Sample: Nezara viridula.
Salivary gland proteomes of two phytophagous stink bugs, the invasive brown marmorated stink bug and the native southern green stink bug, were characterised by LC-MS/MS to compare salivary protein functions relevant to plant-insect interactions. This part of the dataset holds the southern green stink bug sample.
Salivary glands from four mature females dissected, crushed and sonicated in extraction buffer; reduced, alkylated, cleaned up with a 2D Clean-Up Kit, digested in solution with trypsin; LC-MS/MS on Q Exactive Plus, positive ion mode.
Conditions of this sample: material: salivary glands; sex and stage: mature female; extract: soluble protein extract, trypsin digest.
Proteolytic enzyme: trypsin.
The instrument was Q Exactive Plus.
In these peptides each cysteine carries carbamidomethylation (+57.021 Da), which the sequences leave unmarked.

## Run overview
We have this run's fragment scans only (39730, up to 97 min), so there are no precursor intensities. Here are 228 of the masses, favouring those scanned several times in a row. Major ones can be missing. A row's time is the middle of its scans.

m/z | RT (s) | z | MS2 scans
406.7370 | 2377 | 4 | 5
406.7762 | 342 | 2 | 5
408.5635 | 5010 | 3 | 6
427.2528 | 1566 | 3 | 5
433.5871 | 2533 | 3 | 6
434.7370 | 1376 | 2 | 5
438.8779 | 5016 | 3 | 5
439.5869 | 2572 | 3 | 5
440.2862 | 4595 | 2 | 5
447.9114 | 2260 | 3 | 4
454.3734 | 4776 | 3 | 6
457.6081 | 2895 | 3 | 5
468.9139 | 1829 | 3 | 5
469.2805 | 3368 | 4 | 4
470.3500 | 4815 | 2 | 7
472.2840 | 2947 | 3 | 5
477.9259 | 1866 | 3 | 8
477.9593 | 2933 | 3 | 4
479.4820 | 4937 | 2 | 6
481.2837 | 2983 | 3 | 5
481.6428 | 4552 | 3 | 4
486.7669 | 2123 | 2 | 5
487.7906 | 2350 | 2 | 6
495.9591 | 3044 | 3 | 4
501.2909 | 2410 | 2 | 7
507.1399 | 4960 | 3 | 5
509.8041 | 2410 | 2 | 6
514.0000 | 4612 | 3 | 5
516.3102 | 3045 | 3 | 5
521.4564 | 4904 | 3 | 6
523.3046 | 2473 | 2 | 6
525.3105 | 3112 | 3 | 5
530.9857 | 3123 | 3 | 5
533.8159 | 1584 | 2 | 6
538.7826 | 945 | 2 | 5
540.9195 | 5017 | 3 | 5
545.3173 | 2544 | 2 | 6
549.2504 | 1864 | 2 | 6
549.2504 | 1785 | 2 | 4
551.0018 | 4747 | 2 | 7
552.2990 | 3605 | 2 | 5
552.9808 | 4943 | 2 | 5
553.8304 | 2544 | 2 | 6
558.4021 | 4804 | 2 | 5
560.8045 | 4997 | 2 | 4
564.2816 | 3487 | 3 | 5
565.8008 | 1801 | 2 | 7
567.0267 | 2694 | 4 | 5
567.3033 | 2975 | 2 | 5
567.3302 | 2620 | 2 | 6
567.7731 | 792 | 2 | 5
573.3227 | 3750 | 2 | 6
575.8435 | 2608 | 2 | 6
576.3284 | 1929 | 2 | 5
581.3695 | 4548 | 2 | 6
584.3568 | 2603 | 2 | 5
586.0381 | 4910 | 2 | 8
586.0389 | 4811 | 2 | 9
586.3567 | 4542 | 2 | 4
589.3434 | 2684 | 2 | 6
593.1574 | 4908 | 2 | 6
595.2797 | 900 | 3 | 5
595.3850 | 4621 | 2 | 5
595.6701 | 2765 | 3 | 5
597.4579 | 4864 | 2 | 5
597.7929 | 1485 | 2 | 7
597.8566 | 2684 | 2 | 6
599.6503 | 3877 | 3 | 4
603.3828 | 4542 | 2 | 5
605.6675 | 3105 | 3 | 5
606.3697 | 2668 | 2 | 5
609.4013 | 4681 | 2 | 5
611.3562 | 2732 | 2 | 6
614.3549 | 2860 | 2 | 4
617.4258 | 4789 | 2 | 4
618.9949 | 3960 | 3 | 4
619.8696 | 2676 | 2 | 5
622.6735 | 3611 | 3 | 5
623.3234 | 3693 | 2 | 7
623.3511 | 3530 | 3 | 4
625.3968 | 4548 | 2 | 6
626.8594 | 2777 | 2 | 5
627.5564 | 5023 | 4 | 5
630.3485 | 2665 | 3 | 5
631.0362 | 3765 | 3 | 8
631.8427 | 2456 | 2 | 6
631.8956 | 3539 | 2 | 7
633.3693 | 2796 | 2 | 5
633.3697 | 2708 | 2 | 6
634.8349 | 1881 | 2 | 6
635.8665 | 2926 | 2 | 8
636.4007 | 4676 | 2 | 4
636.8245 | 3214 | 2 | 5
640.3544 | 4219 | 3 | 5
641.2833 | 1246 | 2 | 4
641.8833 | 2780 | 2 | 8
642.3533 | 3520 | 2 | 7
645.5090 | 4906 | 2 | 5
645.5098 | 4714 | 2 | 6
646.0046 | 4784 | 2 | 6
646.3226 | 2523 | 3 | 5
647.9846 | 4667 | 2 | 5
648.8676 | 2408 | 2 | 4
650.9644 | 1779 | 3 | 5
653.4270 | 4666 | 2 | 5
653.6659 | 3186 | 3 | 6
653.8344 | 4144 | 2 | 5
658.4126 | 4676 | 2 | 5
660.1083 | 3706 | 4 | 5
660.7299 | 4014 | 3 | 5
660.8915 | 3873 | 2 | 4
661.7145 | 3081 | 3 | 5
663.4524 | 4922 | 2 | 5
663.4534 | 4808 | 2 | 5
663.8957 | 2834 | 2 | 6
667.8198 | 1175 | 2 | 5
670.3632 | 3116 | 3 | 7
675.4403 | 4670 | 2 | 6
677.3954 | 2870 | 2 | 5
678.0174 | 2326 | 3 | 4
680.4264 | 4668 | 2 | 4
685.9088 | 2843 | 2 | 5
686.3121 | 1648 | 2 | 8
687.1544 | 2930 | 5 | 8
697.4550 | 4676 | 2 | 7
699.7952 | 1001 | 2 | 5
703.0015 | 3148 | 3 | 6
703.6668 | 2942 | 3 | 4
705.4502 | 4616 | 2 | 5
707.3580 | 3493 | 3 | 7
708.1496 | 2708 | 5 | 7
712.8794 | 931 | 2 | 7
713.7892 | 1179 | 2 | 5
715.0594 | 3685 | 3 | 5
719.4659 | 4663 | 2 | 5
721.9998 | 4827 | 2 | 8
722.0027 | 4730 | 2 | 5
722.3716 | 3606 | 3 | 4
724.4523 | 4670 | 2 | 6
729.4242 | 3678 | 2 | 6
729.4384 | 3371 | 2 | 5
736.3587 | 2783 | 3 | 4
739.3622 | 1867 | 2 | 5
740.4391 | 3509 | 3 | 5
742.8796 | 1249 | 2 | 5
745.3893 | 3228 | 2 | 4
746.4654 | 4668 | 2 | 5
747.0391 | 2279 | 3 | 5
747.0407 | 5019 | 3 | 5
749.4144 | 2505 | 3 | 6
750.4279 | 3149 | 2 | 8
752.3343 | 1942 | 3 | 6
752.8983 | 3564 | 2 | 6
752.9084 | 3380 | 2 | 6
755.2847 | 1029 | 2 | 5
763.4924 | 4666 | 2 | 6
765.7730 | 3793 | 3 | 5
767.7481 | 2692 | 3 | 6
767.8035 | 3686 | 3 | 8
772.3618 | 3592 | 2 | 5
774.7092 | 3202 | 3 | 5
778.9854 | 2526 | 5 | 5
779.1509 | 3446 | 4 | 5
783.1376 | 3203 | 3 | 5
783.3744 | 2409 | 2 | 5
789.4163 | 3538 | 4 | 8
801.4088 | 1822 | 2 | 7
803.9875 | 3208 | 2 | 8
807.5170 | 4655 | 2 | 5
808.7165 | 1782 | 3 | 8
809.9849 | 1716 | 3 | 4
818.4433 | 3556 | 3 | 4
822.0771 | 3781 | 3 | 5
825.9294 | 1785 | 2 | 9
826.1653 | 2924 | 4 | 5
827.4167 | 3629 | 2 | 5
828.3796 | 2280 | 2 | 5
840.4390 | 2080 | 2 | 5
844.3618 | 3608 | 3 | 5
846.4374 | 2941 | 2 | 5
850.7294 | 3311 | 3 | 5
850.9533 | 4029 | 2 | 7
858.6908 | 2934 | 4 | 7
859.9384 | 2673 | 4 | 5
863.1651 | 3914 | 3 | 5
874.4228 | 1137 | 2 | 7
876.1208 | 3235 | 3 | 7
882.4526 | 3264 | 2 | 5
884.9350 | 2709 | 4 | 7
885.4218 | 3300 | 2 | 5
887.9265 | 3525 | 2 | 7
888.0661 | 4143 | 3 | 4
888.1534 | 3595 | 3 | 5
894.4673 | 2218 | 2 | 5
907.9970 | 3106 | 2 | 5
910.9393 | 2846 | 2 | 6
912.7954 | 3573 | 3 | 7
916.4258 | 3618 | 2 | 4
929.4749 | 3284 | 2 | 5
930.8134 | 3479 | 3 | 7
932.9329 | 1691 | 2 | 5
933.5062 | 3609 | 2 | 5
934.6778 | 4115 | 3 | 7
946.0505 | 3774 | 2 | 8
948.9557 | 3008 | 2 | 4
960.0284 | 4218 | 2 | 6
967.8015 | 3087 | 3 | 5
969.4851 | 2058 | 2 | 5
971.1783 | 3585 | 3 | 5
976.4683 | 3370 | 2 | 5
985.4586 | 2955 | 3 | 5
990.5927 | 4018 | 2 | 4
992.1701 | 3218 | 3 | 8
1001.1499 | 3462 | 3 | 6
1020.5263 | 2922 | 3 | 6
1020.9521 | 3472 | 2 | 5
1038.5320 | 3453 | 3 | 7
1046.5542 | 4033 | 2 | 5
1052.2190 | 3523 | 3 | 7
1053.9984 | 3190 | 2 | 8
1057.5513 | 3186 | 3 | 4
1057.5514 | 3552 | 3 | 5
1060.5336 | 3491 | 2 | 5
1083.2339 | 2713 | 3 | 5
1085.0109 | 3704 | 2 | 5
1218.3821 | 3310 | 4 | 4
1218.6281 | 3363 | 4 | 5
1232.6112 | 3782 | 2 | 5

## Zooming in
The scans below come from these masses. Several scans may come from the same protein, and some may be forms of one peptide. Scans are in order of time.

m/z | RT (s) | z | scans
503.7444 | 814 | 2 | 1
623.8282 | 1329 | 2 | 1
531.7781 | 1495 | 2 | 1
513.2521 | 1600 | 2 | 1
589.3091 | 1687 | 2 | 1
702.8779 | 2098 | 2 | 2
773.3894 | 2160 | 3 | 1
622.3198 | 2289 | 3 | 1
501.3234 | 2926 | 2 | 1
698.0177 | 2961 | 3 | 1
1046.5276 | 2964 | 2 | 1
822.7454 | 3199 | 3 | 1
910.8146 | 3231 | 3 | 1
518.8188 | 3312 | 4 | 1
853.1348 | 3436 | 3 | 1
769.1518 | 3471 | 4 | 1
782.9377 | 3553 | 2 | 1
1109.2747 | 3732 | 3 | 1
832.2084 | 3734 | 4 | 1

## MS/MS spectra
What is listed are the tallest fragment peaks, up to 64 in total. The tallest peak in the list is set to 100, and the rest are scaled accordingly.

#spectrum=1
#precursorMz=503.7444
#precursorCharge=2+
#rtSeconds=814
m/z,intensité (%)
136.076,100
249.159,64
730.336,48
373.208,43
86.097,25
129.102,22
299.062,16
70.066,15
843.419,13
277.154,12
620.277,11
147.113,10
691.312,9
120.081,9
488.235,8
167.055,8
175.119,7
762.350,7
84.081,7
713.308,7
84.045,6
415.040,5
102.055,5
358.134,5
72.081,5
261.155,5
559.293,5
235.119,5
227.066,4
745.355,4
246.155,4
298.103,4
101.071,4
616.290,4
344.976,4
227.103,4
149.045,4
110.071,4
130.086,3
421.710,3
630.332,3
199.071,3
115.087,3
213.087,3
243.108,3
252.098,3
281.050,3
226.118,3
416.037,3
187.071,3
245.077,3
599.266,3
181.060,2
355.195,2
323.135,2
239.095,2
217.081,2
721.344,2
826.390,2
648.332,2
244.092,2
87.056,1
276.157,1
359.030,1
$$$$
Proposed sequence: YLNQDPEK
Estimated probability: 0.99
Close rivals: none in contention
Fragment ions: 136.076 imm Y; 249.159 a2; 730.336 y6; 373.208 y3; 86.097 imm L/I; 129.102 y1-H2O; 70.066 imm P; 843.419 y7; 277.154 b2; 147.113 y1; 488.235 y4; 84.081 imm K-NH3; 713.308 y6-NH3; 84.045 imm E-H2O; 102.055 imm E; 358.134 int NQD; 101.071 imm Q; 616.290 y5; 227.103 int PE; 130.086 y1-NH3; 213.087 int DP; 243.108 int NQ; 599.266 y5-NH3; 355.195 y3-H2O; 826.390 y7-NH3; 244.092 int QD; 87.056 imm N; 276.157 y2

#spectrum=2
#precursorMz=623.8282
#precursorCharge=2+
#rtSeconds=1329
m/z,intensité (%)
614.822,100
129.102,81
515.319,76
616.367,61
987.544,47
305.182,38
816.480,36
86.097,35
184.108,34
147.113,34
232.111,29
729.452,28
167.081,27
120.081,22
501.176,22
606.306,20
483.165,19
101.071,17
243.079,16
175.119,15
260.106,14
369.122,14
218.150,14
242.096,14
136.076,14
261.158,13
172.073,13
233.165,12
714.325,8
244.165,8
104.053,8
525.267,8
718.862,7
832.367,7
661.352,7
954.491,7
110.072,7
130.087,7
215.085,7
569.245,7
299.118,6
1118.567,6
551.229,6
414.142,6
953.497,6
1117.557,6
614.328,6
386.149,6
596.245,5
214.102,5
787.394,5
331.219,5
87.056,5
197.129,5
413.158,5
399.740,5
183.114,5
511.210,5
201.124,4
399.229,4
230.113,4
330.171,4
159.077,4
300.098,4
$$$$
Proposed sequence: QMGNSITPISAK
Estimated probability: 0.99
Close rivals: none in contention
Fragment ions: 614.822 precursor-H2O^2; 129.102 y1-H2O; 515.319 y5; 616.367 y6; 987.544 y10; 305.182 y3; 816.480 y8; 86.097 imm L/I; 147.113 y1; 232.111 a2; 729.452 y7; 501.176 b5-NH3; 101.071 a1; 243.079 b2-NH3; 260.106 b2; 218.150 y2; 242.096 b2-H2O; 172.073 int GN; 714.325 b7-H2O; 104.053 imm M; 130.087 y1-NH3; 299.118 b3-H2O; 414.142 b4-NH3; 87.056 imm N; 413.158 b4-H2O; 399.740 y8-H2O^2; 201.124 y2-NH3; 159.077 int SA; 300.098 b3-NH3

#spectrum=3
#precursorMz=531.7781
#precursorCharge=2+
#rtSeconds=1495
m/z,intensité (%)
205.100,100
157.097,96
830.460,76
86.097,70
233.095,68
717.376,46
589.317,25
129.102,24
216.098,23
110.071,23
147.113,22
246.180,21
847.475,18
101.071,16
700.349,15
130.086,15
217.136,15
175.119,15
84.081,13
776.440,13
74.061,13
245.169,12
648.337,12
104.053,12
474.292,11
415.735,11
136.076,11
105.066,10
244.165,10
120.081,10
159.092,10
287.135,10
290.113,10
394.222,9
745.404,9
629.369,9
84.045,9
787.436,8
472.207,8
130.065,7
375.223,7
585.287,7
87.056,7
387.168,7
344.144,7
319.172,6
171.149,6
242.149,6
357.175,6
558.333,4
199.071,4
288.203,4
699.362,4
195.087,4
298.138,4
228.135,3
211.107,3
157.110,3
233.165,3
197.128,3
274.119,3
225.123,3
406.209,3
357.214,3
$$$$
Proposed sequence: TMIQDVEVK
Estimated probability: 0.99
Close rivals: none in contention
Fragment ions: 205.100 a2; 830.460 y7; 86.097 imm L/I; 233.095 b2; 717.376 y6; 589.317 y5; 129.102 y1-H2O; 147.113 y1; 246.180 y2; 101.071 imm Q; 700.349 y6-NH3; 130.086 y1-NH3; 84.081 imm K-NH3; 74.061 a1; 104.053 imm M; 474.292 y4; 415.735 y7^2; 84.045 imm E-H2O; 472.207 int QDVE; 375.223 y3; 344.144 int DVE; 242.149 int IQ; 357.175 int IQD; 699.362 y6-H2O; 357.214 y3-H2O
Probable second peptide in the scan: SQAFAAALQR, 2+, precursor 531.79. Ions: 175.119 y1; 216.098 b2; 287.135 b3; 558.333 y5; 629.369 y6; 776.440 y7; 847.475 y8

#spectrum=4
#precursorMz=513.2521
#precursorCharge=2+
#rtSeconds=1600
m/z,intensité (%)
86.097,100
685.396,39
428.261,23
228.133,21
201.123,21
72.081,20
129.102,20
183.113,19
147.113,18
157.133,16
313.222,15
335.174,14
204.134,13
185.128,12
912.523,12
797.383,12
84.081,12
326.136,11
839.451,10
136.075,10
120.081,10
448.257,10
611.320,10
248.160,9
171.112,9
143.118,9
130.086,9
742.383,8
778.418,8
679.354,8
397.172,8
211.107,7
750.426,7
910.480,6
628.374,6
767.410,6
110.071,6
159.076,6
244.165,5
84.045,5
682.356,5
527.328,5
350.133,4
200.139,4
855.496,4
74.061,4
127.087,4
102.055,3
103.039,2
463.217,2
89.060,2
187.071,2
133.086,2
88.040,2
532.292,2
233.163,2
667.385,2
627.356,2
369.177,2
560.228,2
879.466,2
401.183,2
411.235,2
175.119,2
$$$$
Proposed sequence: EVDAYLMGK
Estimated probability: 0.99
Close rivals: none in contention
Fragment ions: 86.097 imm L/I; 201.123 a2; 72.081 imm V; 129.102 y1-H2O; 147.113 y1; 335.174 y3; 204.134 y2; 797.383 y7; 84.081 imm K-NH3; 326.136 b3-H2O; 136.075 imm Y; 448.257 y4; 611.320 y5; 130.086 y1-NH3; 397.172 b4-H2O; 211.107 b2-H2O; 159.076 int DA-CO; 84.045 imm E-H2O; 682.356 y6; 350.133 int DAY; 102.055 a1; 463.217 int DAYL; 187.071 int DA; 88.040 imm D; 560.228 b5-H2O

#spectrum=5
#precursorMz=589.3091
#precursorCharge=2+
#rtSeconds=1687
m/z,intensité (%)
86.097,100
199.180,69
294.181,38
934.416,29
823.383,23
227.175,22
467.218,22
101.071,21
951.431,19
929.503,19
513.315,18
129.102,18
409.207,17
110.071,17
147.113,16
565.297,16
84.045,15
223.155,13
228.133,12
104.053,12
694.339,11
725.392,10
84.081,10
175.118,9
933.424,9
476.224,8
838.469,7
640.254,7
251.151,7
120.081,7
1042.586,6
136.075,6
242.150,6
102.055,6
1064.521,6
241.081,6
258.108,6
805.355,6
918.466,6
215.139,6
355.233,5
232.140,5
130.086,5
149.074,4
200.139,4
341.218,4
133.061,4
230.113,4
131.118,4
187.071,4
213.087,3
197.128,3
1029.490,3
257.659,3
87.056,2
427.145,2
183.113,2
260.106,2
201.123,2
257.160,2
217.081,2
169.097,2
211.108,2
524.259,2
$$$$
Proposed sequence: LLQEEGVDFK
Estimated probability: 0.99
Close rivals: none in contention
Fragment ions: 86.097 imm L/I; 199.180 a2; 294.181 y2; 934.416 y8-NH3; 823.383 y7; 227.175 b2; 467.218 y8-H2O^2; 101.071 imm Q; 951.431 y8; 129.102 y1-H2O; 409.207 y3; 147.113 y1; 565.297 y5; 84.045 imm E-H2O; 694.339 y6; 84.081 imm K-NH3; 933.424 y8-H2O; 476.224 y8^2; 120.081 imm F; 242.150 int LQ; 102.055 imm E; 1064.521 y9; 258.108 int QE; 355.233 b3; 130.086 y1-NH3; 230.113 int QE-CO; 187.071 int EG

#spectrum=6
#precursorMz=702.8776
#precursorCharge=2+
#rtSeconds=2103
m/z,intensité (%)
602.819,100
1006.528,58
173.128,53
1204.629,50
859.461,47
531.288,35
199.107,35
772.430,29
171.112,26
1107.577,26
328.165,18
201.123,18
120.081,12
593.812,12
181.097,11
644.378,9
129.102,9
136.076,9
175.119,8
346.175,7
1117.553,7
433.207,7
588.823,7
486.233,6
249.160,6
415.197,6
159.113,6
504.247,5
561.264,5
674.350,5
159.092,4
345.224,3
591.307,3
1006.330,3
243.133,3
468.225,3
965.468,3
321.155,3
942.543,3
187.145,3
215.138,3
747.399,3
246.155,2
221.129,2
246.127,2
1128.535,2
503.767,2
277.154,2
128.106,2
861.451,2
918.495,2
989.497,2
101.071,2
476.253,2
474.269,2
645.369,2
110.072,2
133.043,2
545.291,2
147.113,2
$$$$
Proposed sequence: TVPTFSAGIGEVAR
Estimated probability: 0.99
Close rivals: none in contention
Fragment ions: 602.819 y12^2; 1006.528 y10; 173.128 a2; 1204.629 y12; 859.461 y9; 531.288 y5; 199.107 int PT; 772.430 y8; 171.112 int GI; 1107.577 y11; 328.165 int PTF-H2O; 201.123 b2; 120.081 imm F; 593.812 y12-H2O^2; 181.097 int PT-H2O; 644.378 y6; 175.119 y1; 346.175 int PTF; 433.207 int PTFS; 504.247 int PTFSA; 561.264 int PTFSAG; 345.224 y3; 246.155 y2; 503.767 y10^2; 989.497 y10-NH3; 474.269 y4; 545.291 y11-H2O^2

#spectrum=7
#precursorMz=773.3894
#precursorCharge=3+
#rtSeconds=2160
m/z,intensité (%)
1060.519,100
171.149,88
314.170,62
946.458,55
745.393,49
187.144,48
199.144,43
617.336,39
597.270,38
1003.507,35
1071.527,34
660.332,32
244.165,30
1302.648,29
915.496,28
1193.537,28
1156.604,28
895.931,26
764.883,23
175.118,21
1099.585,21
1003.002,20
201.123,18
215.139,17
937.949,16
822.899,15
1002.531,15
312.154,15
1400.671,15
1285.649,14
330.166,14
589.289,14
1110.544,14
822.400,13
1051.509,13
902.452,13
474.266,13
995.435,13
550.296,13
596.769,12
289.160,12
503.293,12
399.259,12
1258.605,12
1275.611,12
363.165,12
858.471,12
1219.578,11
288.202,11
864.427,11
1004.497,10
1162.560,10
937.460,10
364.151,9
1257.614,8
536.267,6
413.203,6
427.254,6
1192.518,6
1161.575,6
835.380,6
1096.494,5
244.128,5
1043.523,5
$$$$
Proposed sequence: VVDITFDKDEGPSGLQNTLNR
Estimated probability: 0.99
Close rivals: none in contention
Fragment ions: 1060.519 y19^2; 171.149 a2; 314.170 b3; 946.458 y17^2; 745.393 y6; 187.144 int IT-CO; 199.144 b2; 617.336 y5; 1003.507 y18^2 isotope; 915.496 y8; 1156.604 y11; 895.931 y16^2; 764.883 y14^2; 175.118 y1; 1099.585 y10; 1003.002 y18^2; 215.139 int IT; 937.949 y17-NH3^2; 822.899 y15^2 isotope; 1002.531 y9; 312.154 int DIT-H2O; 1400.671 y13; 1285.649 y12; 330.166 int DIT; 822.400 y15^2; 1051.509 y19-H2O^2; 550.296 y10^2; 289.160 y2; 503.293 y4; 399.259 a4; 858.471 y7; 1219.578 b11; 1162.560 b10; 937.460 y17-H2O^2; 364.151 int TFD; 427.254 b4; 244.128 int DK

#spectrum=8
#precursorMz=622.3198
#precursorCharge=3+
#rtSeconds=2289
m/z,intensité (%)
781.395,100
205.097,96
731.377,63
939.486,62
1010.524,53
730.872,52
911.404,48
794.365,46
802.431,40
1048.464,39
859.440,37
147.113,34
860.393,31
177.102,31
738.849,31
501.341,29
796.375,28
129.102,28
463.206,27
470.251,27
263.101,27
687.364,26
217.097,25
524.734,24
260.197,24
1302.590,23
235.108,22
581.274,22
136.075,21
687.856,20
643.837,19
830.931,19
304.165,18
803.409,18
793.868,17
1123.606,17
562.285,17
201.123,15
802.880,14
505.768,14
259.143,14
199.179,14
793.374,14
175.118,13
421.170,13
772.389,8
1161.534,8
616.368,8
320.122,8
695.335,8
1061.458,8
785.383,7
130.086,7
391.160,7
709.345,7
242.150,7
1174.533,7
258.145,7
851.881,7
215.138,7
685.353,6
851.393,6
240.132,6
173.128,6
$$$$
Proposed sequence: FGVTSSYLAHADDLQIK
Estimated probability: 0.99
Close rivals: none in contention
Fragment ions: 781.395 y14^2; 205.097 b2; 731.377 y13^2 isotope; 939.486 y8; 1010.524 y9; 730.872 y13^2; 794.365 b15-H2O^2; 802.431 y7; 859.440 y16^2; 147.113 y1; 177.102 a2; 501.341 y4; 129.102 y1-H2O; 470.251 y8^2; 687.364 y12^2; 260.197 y2; 136.075 imm Y; 643.837 y11^2; 830.931 y15^2; 304.165 b3; 1123.606 y10; 201.123 int VT; 505.768 y9^2; 772.389 y14-H2O^2; 616.368 y5; 130.086 y1-NH3; 242.150 int LQ; 258.145 int GVT; 240.132 int GVT-H2O; 173.128 int VT-CO
Probable second peptide in the scan: FDQSDILHDSFVCAGR, 3+, precursor 622.95. Ions: 175.118 y1; 263.101 b2; 391.160 b3; 463.206 y4; 709.345 y6; 796.375 y7; 911.404 y8; 1048.464 y9

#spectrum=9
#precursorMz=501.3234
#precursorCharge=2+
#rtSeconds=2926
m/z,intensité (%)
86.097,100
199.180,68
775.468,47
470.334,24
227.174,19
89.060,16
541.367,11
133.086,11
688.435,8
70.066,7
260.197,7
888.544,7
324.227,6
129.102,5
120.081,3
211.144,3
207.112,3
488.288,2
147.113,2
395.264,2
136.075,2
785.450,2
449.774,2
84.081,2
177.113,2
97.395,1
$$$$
Proposed sequence: LLSFAPLLK
Estimated probability: 0.99
Close rivals: none in contention
Fragment ions: 86.097 imm L/I; 199.180 a2; 775.468 y7; 470.334 y4; 227.174 b2; 541.367 y5; 688.435 y6; 70.066 imm P; 260.197 y2; 888.544 y8; 324.227 int PLL; 129.102 y1-H2O; 120.081 imm F; 211.144 int PL; 147.113 y1; 395.264 int APLL; 84.081 imm K-NH3

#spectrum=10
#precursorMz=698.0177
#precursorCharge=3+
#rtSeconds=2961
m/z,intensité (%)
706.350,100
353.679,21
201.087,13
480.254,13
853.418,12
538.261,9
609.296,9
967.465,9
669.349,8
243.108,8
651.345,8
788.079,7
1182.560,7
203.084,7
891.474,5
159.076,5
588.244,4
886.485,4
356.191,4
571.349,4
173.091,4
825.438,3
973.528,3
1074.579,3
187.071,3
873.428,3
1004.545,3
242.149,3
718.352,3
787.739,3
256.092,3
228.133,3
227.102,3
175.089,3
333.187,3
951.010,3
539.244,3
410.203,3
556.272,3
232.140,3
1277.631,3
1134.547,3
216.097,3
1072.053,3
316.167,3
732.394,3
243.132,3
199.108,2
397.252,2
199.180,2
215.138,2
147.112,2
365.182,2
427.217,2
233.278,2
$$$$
Proposed sequence: EALNQLLQTNNFPEFTGR
Estimated probability: 0.99
Close rivals: none in contention
Fragment ions: 706.350 y6; 353.679 y6^2; 201.087 b2; 480.254 y4; 853.418 y7; 538.261 b5-H2O; 609.296 y5; 967.465 y8; 669.349 b6; 243.108 int NQ; 651.345 b6-H2O; 1182.560 y10; 159.076 int TG; 356.191 int LNQ; 173.091 a2; 242.149 int QL; 228.133 int LN; 227.102 int PE; 333.187 y3; 539.244 b5-NH3; 410.203 b4-H2O; 556.272 b5; 232.140 y2; 216.097 int TN; 199.108 int PE-CO; 427.217 y7^2

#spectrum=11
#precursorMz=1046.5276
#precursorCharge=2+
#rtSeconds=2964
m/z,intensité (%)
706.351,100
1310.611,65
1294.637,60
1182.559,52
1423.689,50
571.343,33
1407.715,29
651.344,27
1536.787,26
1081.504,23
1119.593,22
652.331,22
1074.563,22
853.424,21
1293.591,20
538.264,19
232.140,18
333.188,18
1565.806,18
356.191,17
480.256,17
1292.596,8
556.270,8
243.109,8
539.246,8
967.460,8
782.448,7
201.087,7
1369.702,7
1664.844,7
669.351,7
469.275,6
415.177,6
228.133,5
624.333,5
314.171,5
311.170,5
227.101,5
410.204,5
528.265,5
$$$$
The same neutral mass as scan 10, in a different charge state and at about the same time. Shared peaks include that scan's b6, y2, y3, y4, y6, y7, y8 and y10.
Proposed sequence: EALNQLLQTNNFPEFTGR
Estimated probability: 0.99
Close rivals: none in contention
Fragment ions: 706.351 y6; 1310.611 y11; 1182.559 y10; 1423.689 y12; 651.344 b6-H2O; 1536.787 y13; 1081.504 y9; 652.331 b6-NH3; 853.424 y7; 1293.591 y11-NH3; 538.264 b5-H2O; 232.140 y2; 333.188 y3; 356.191 int LNQ; 480.256 y4; 1292.596 y11-H2O; 556.270 b5; 243.109 int NQ; 539.246 b5-NH3; 967.460 y8; 782.448 b7; 201.087 b2; 1664.844 y14; 669.351 b6; 469.275 int LNQL; 228.133 int LN; 314.171 b3; 227.101 int PE; 410.204 b4-H2O

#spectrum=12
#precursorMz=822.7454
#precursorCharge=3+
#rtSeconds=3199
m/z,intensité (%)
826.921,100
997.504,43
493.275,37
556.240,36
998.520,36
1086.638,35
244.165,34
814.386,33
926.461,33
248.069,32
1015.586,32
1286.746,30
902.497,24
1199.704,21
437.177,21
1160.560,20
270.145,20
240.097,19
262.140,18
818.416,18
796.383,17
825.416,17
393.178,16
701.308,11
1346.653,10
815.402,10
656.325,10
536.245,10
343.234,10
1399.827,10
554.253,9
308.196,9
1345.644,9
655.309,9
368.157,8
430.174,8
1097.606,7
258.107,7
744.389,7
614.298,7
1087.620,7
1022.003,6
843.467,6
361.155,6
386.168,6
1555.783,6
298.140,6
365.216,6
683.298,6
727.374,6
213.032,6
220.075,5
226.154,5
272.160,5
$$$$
Proposed sequence: EQQSVELPPLGQYATGIVYMDK
Estimated probability: 0.99
Close rivals: none in contention
Fragment ions: 826.921 y15^2; 997.504 y9; 493.275 int PPLGQ; 556.240 y4; 814.386 b7; 926.461 y8; 1160.560 y10; 240.097 b2-H2O; 262.140 y2; 818.416 y15-NH3^2; 796.383 b7-H2O; 825.416 y7; 393.178 y3; 701.308 b6; 1346.653 y12 isotope; 554.253 b5-H2O; 308.196 int LPP; 1345.644 y12; 655.309 y5; 368.157 b3-H2O; 258.107 b2; 386.168 b3; 1555.783 y14; 365.216 int PPLG; 683.298 b6-H2O; 272.160 int TGI

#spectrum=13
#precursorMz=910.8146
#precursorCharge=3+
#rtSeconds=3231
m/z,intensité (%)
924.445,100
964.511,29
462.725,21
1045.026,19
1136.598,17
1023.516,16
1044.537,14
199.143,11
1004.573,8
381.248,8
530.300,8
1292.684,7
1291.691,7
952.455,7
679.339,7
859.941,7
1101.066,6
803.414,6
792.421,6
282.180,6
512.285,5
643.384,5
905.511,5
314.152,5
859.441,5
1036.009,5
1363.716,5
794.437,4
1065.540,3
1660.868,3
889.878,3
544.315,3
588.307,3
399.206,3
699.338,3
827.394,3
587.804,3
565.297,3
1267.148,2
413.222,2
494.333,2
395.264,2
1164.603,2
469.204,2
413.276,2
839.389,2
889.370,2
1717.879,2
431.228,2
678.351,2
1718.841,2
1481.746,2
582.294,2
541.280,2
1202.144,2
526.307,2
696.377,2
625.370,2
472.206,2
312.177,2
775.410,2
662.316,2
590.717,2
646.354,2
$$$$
Proposed sequence: VVMSLLCPIGPEANILVPGAVQCHR
Estimated probability: 0.99
Close rivals: none in contention
Fragment ions: 924.445 y8; 964.511 y18^2; 462.725 y8^2; 1136.598 y10; 1023.516 y9; 199.143 b2; 530.300 b5; 859.941 y16^2 isotope; 1101.066 y20^2; 803.414 b7; 512.285 b5-H2O; 643.384 b6; 859.441 y16^2; 1036.009 y19-NH3^2; 1363.716 y12; 1660.868 y15; 399.206 b4-H2O; 699.338 y5; 827.394 y7; 565.297 int PIGPEA; 1717.879 y16; 431.228 int VMSL; 1481.746 b14; 625.370 b6-H2O; 472.206 y3; 312.177 y2

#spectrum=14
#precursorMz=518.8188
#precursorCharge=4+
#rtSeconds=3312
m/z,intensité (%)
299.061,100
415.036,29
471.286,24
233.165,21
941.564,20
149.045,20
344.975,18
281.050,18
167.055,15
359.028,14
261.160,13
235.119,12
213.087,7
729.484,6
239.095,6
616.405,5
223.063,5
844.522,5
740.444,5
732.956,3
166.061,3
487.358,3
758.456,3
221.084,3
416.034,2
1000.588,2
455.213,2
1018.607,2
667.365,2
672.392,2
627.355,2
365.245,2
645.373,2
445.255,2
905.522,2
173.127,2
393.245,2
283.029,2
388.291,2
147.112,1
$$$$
Proposed sequence: LFLPHPIISLPDLEVLKK
Estimated probability: 0.99
Close rivals: none in contention
Fragment ions: 471.286 y8^2; 233.165 a2; 941.564 y8; 261.160 b2; 729.484 y6; 616.405 y5; 844.522 y7; 732.956 y13^2; 487.358 y4; 1000.588 b9-H2O; 455.213 int PDLE; 1018.607 b9; 667.365 int PDLEVL; 672.392 b12^2; 365.245 y6^2; 645.373 int PHPIIS; 445.255 int LPHP; 388.291 y3; 147.112 y1

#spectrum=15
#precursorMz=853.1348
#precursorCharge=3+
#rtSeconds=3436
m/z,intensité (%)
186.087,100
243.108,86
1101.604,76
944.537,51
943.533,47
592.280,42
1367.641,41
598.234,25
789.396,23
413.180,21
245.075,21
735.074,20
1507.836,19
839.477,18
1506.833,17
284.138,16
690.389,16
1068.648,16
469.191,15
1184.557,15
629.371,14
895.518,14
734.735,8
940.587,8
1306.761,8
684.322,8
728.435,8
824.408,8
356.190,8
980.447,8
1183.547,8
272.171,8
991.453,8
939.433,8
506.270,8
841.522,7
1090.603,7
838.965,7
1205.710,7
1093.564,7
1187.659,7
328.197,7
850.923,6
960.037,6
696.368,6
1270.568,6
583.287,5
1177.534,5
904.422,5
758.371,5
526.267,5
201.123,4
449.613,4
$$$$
Proposed sequence: NAGLPWELGIAETHQVLVLNNLR
Estimated probability: 0.99
Close rivals: none in contention
Fragment ions: 186.087 b2; 243.108 b3; 1101.604 y19^2; 413.180 int PWE; 1507.836 y13 isotope; 1506.833 y13; 284.138 int PW; 1068.648 y9; 629.371 y5; 895.518 y16^2; 940.587 y8; 1306.761 y11; 728.435 y6; 356.190 b4; 841.522 y7; 838.965 y15^2; 1205.710 y10; 328.197 a4; 960.037 y17^2; 696.368 int PWELGI; 583.287 int PWELG; 526.267 int LPWE
Probable second peptide in the scan: IAYIENSMGLVPSPFDCYLVNR, 3+, precursor 853.42. Ions: 824.408 y6; 939.433 y7; 1183.547 y9; 1367.641 y11

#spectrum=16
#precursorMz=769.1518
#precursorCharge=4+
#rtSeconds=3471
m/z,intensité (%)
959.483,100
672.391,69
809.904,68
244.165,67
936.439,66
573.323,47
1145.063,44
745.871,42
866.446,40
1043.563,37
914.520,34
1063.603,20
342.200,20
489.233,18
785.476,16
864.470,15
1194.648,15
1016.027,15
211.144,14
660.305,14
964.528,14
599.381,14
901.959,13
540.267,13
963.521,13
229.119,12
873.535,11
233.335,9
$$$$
Proposed sequence: KMEGDVPAIANHVQQIADIEEIVTDIPK
Estimated probability: 0.90
Close rivals: none in contention
Fragment ions: 959.483 b18^2; 672.391 y6; 809.904 b15^2; 244.165 y2; 573.323 y5; 1145.063 b21^2; 745.871 b14^2; 866.446 b16^2; 1043.563 y9; 914.520 y8; 342.200 int EIV; 785.476 y7; 1016.027 b19^2; 211.144 int IP; 660.305 b6; 901.959 b17^2; 540.267 b15^3; 229.119 int DI

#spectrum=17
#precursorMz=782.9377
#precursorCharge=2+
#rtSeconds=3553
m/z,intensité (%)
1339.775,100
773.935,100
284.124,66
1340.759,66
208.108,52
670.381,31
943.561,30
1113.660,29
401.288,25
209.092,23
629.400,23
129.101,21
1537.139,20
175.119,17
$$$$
Proposed sequence: QPPEGLNSLIDLLR
Estimated probability: 0.90
Close rivals: none in contention
Fragment ions: 1339.775 y12; 773.935 precursor-H2O^2; 284.124 int PEG; 208.108 b2-H2O; 670.381 y12^2; 943.561 y8; 1113.660 y10; 401.288 y3; 209.092 b2-NH3; 629.400 y5; 175.119 y1

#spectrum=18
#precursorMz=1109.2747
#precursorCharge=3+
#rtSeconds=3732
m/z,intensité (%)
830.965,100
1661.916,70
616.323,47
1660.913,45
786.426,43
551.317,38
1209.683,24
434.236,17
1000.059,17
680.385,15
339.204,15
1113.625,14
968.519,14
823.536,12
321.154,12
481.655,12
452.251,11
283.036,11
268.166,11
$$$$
Proposed sequence: LIAASQSPAFPIMPLGAPGPSIVPQVGIPAAMAR
Estimated probability: 0.60
Close rivals: none in contention
Fragment ions: 830.965 y17^2; 1661.916 y17 isotope; 616.323 y6; 1660.913 y17; 786.426 y8; 551.317 int PGPSIV; 1209.683 y12; 1000.059 y21^2; 339.204 int PLGA; 1113.625 y23-NH3^2; 968.519 b10-H2O; 452.251 int PGPSI; 268.166 int PLG

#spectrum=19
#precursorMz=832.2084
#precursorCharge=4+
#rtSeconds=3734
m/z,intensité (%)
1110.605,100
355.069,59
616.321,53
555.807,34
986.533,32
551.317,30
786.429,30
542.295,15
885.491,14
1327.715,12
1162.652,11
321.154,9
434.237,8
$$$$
Proposed sequence: LIAASQSPAFPIMPLGAPGPSIVPQVGIPAAMAR
Estimated probability: 0.60
Close rivals: none in contention
Fragment ions: 1110.605 y11; 616.321 y6; 555.807 y11^2; 986.533 b10; 551.317 int PGPSIV; 786.429 y8; 885.491 y9; 1327.715 b13

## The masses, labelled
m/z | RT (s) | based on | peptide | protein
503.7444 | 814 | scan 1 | YLNQDPEK | Glutamate synthase [NADH] (A0A9P0E2J6)
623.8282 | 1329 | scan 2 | QMGNSITPISAK | Glutamate synthase [NADH] (A0A9P0E2J6)
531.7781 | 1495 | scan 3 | TMIQDVEVK | Glutamate synthase [NADH] (A0A9P0E2J6)
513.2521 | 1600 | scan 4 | EVDAYLMGK | Glutamate synthase [NADH] (A0A9P0E2J6)
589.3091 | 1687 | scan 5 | LLQEEGVDFK | Glutamate synthase [NADH] (A0A9P0E2J6)
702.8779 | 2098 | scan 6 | TVPTFSAGIGEVAR | Glutamate synthase [NADH] (A0A9P0E2J6)
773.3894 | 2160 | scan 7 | VVDITFDKDEGPSGLQNTLNR | Glutamate synthase [NADH] (A0A9P0E2J6)
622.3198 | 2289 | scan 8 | FGVTSSYLAHADDLQIK | Glutamate synthase [NADH] (A0A9P0E2J6)
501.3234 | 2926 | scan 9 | LLSFAPLLK | Glutamate synthase [NADH] (A0A9P0E2J6)
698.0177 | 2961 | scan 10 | EALNQLLQTNNFPEFTGR | Glutamate synthase [NADH] (A0A9P0E2J6)
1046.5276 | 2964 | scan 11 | EALNQLLQTNNFPEFTGR | Glutamate synthase [NADH] (A0A9P0E2J6)
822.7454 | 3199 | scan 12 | EQQSVELPPLGQYATGIVYMDK | Glutamate synthase [NADH] (A0A9P0E2J6)
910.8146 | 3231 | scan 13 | VVMSLLCPIGPEANILVPGAVQCHR | Glutamate synthase [NADH] (A0A9P0E2J6)
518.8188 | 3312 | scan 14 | LFLPHPIISLPDLEVLKK | Glutamate synthase [NADH] (A0A9P0E2J6)
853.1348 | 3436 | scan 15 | NAGLPWELGIAETHQVLVLNNLR | Glutamate synthase [NADH] (A0A9P0E2J6)
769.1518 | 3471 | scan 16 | KMEGDVPAIANHVQQIADIEEIVTDIPK | Glutamate synthase [NADH] (A0A9P0E2J6)
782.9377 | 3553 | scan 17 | QPPEGLNSLIDLLR | CCR4-NOT transcription complex subunit 1 (A0A9P0E437)
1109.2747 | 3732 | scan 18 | LIAASQSPAFPIMPLGAPGPSIVPQVGIPAAMAR (uncertain) | CCR4-NOT transcription complex subunit 1 (A0A9P0E437), if the peptide is right
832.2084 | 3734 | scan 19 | LIAASQSPAFPIMPLGAPGPSIVPQVGIPAAMAR (uncertain) | CCR4-NOT transcription complex subunit 1 (A0A9P0E437), if the peptide is right

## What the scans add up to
- Scans 1, 2, 3, 4, 5, 6, 7, 8, 9, 10, 11, 12, 13, 14, 15 and 16: 15 peptides of Glutamate synthase [NADH] (NEZAVI_LOCUS211, A0A9P0E2J6). These scans cover residues 83-104, 130-143, 418-426, 559-601, 611-631, 940-947, 961-977, 1086-1108, 1227-1235, 1528-1555, 1644-1661, 1768-1777, 1834-1845 and 2036-2044 of its 2063 residues.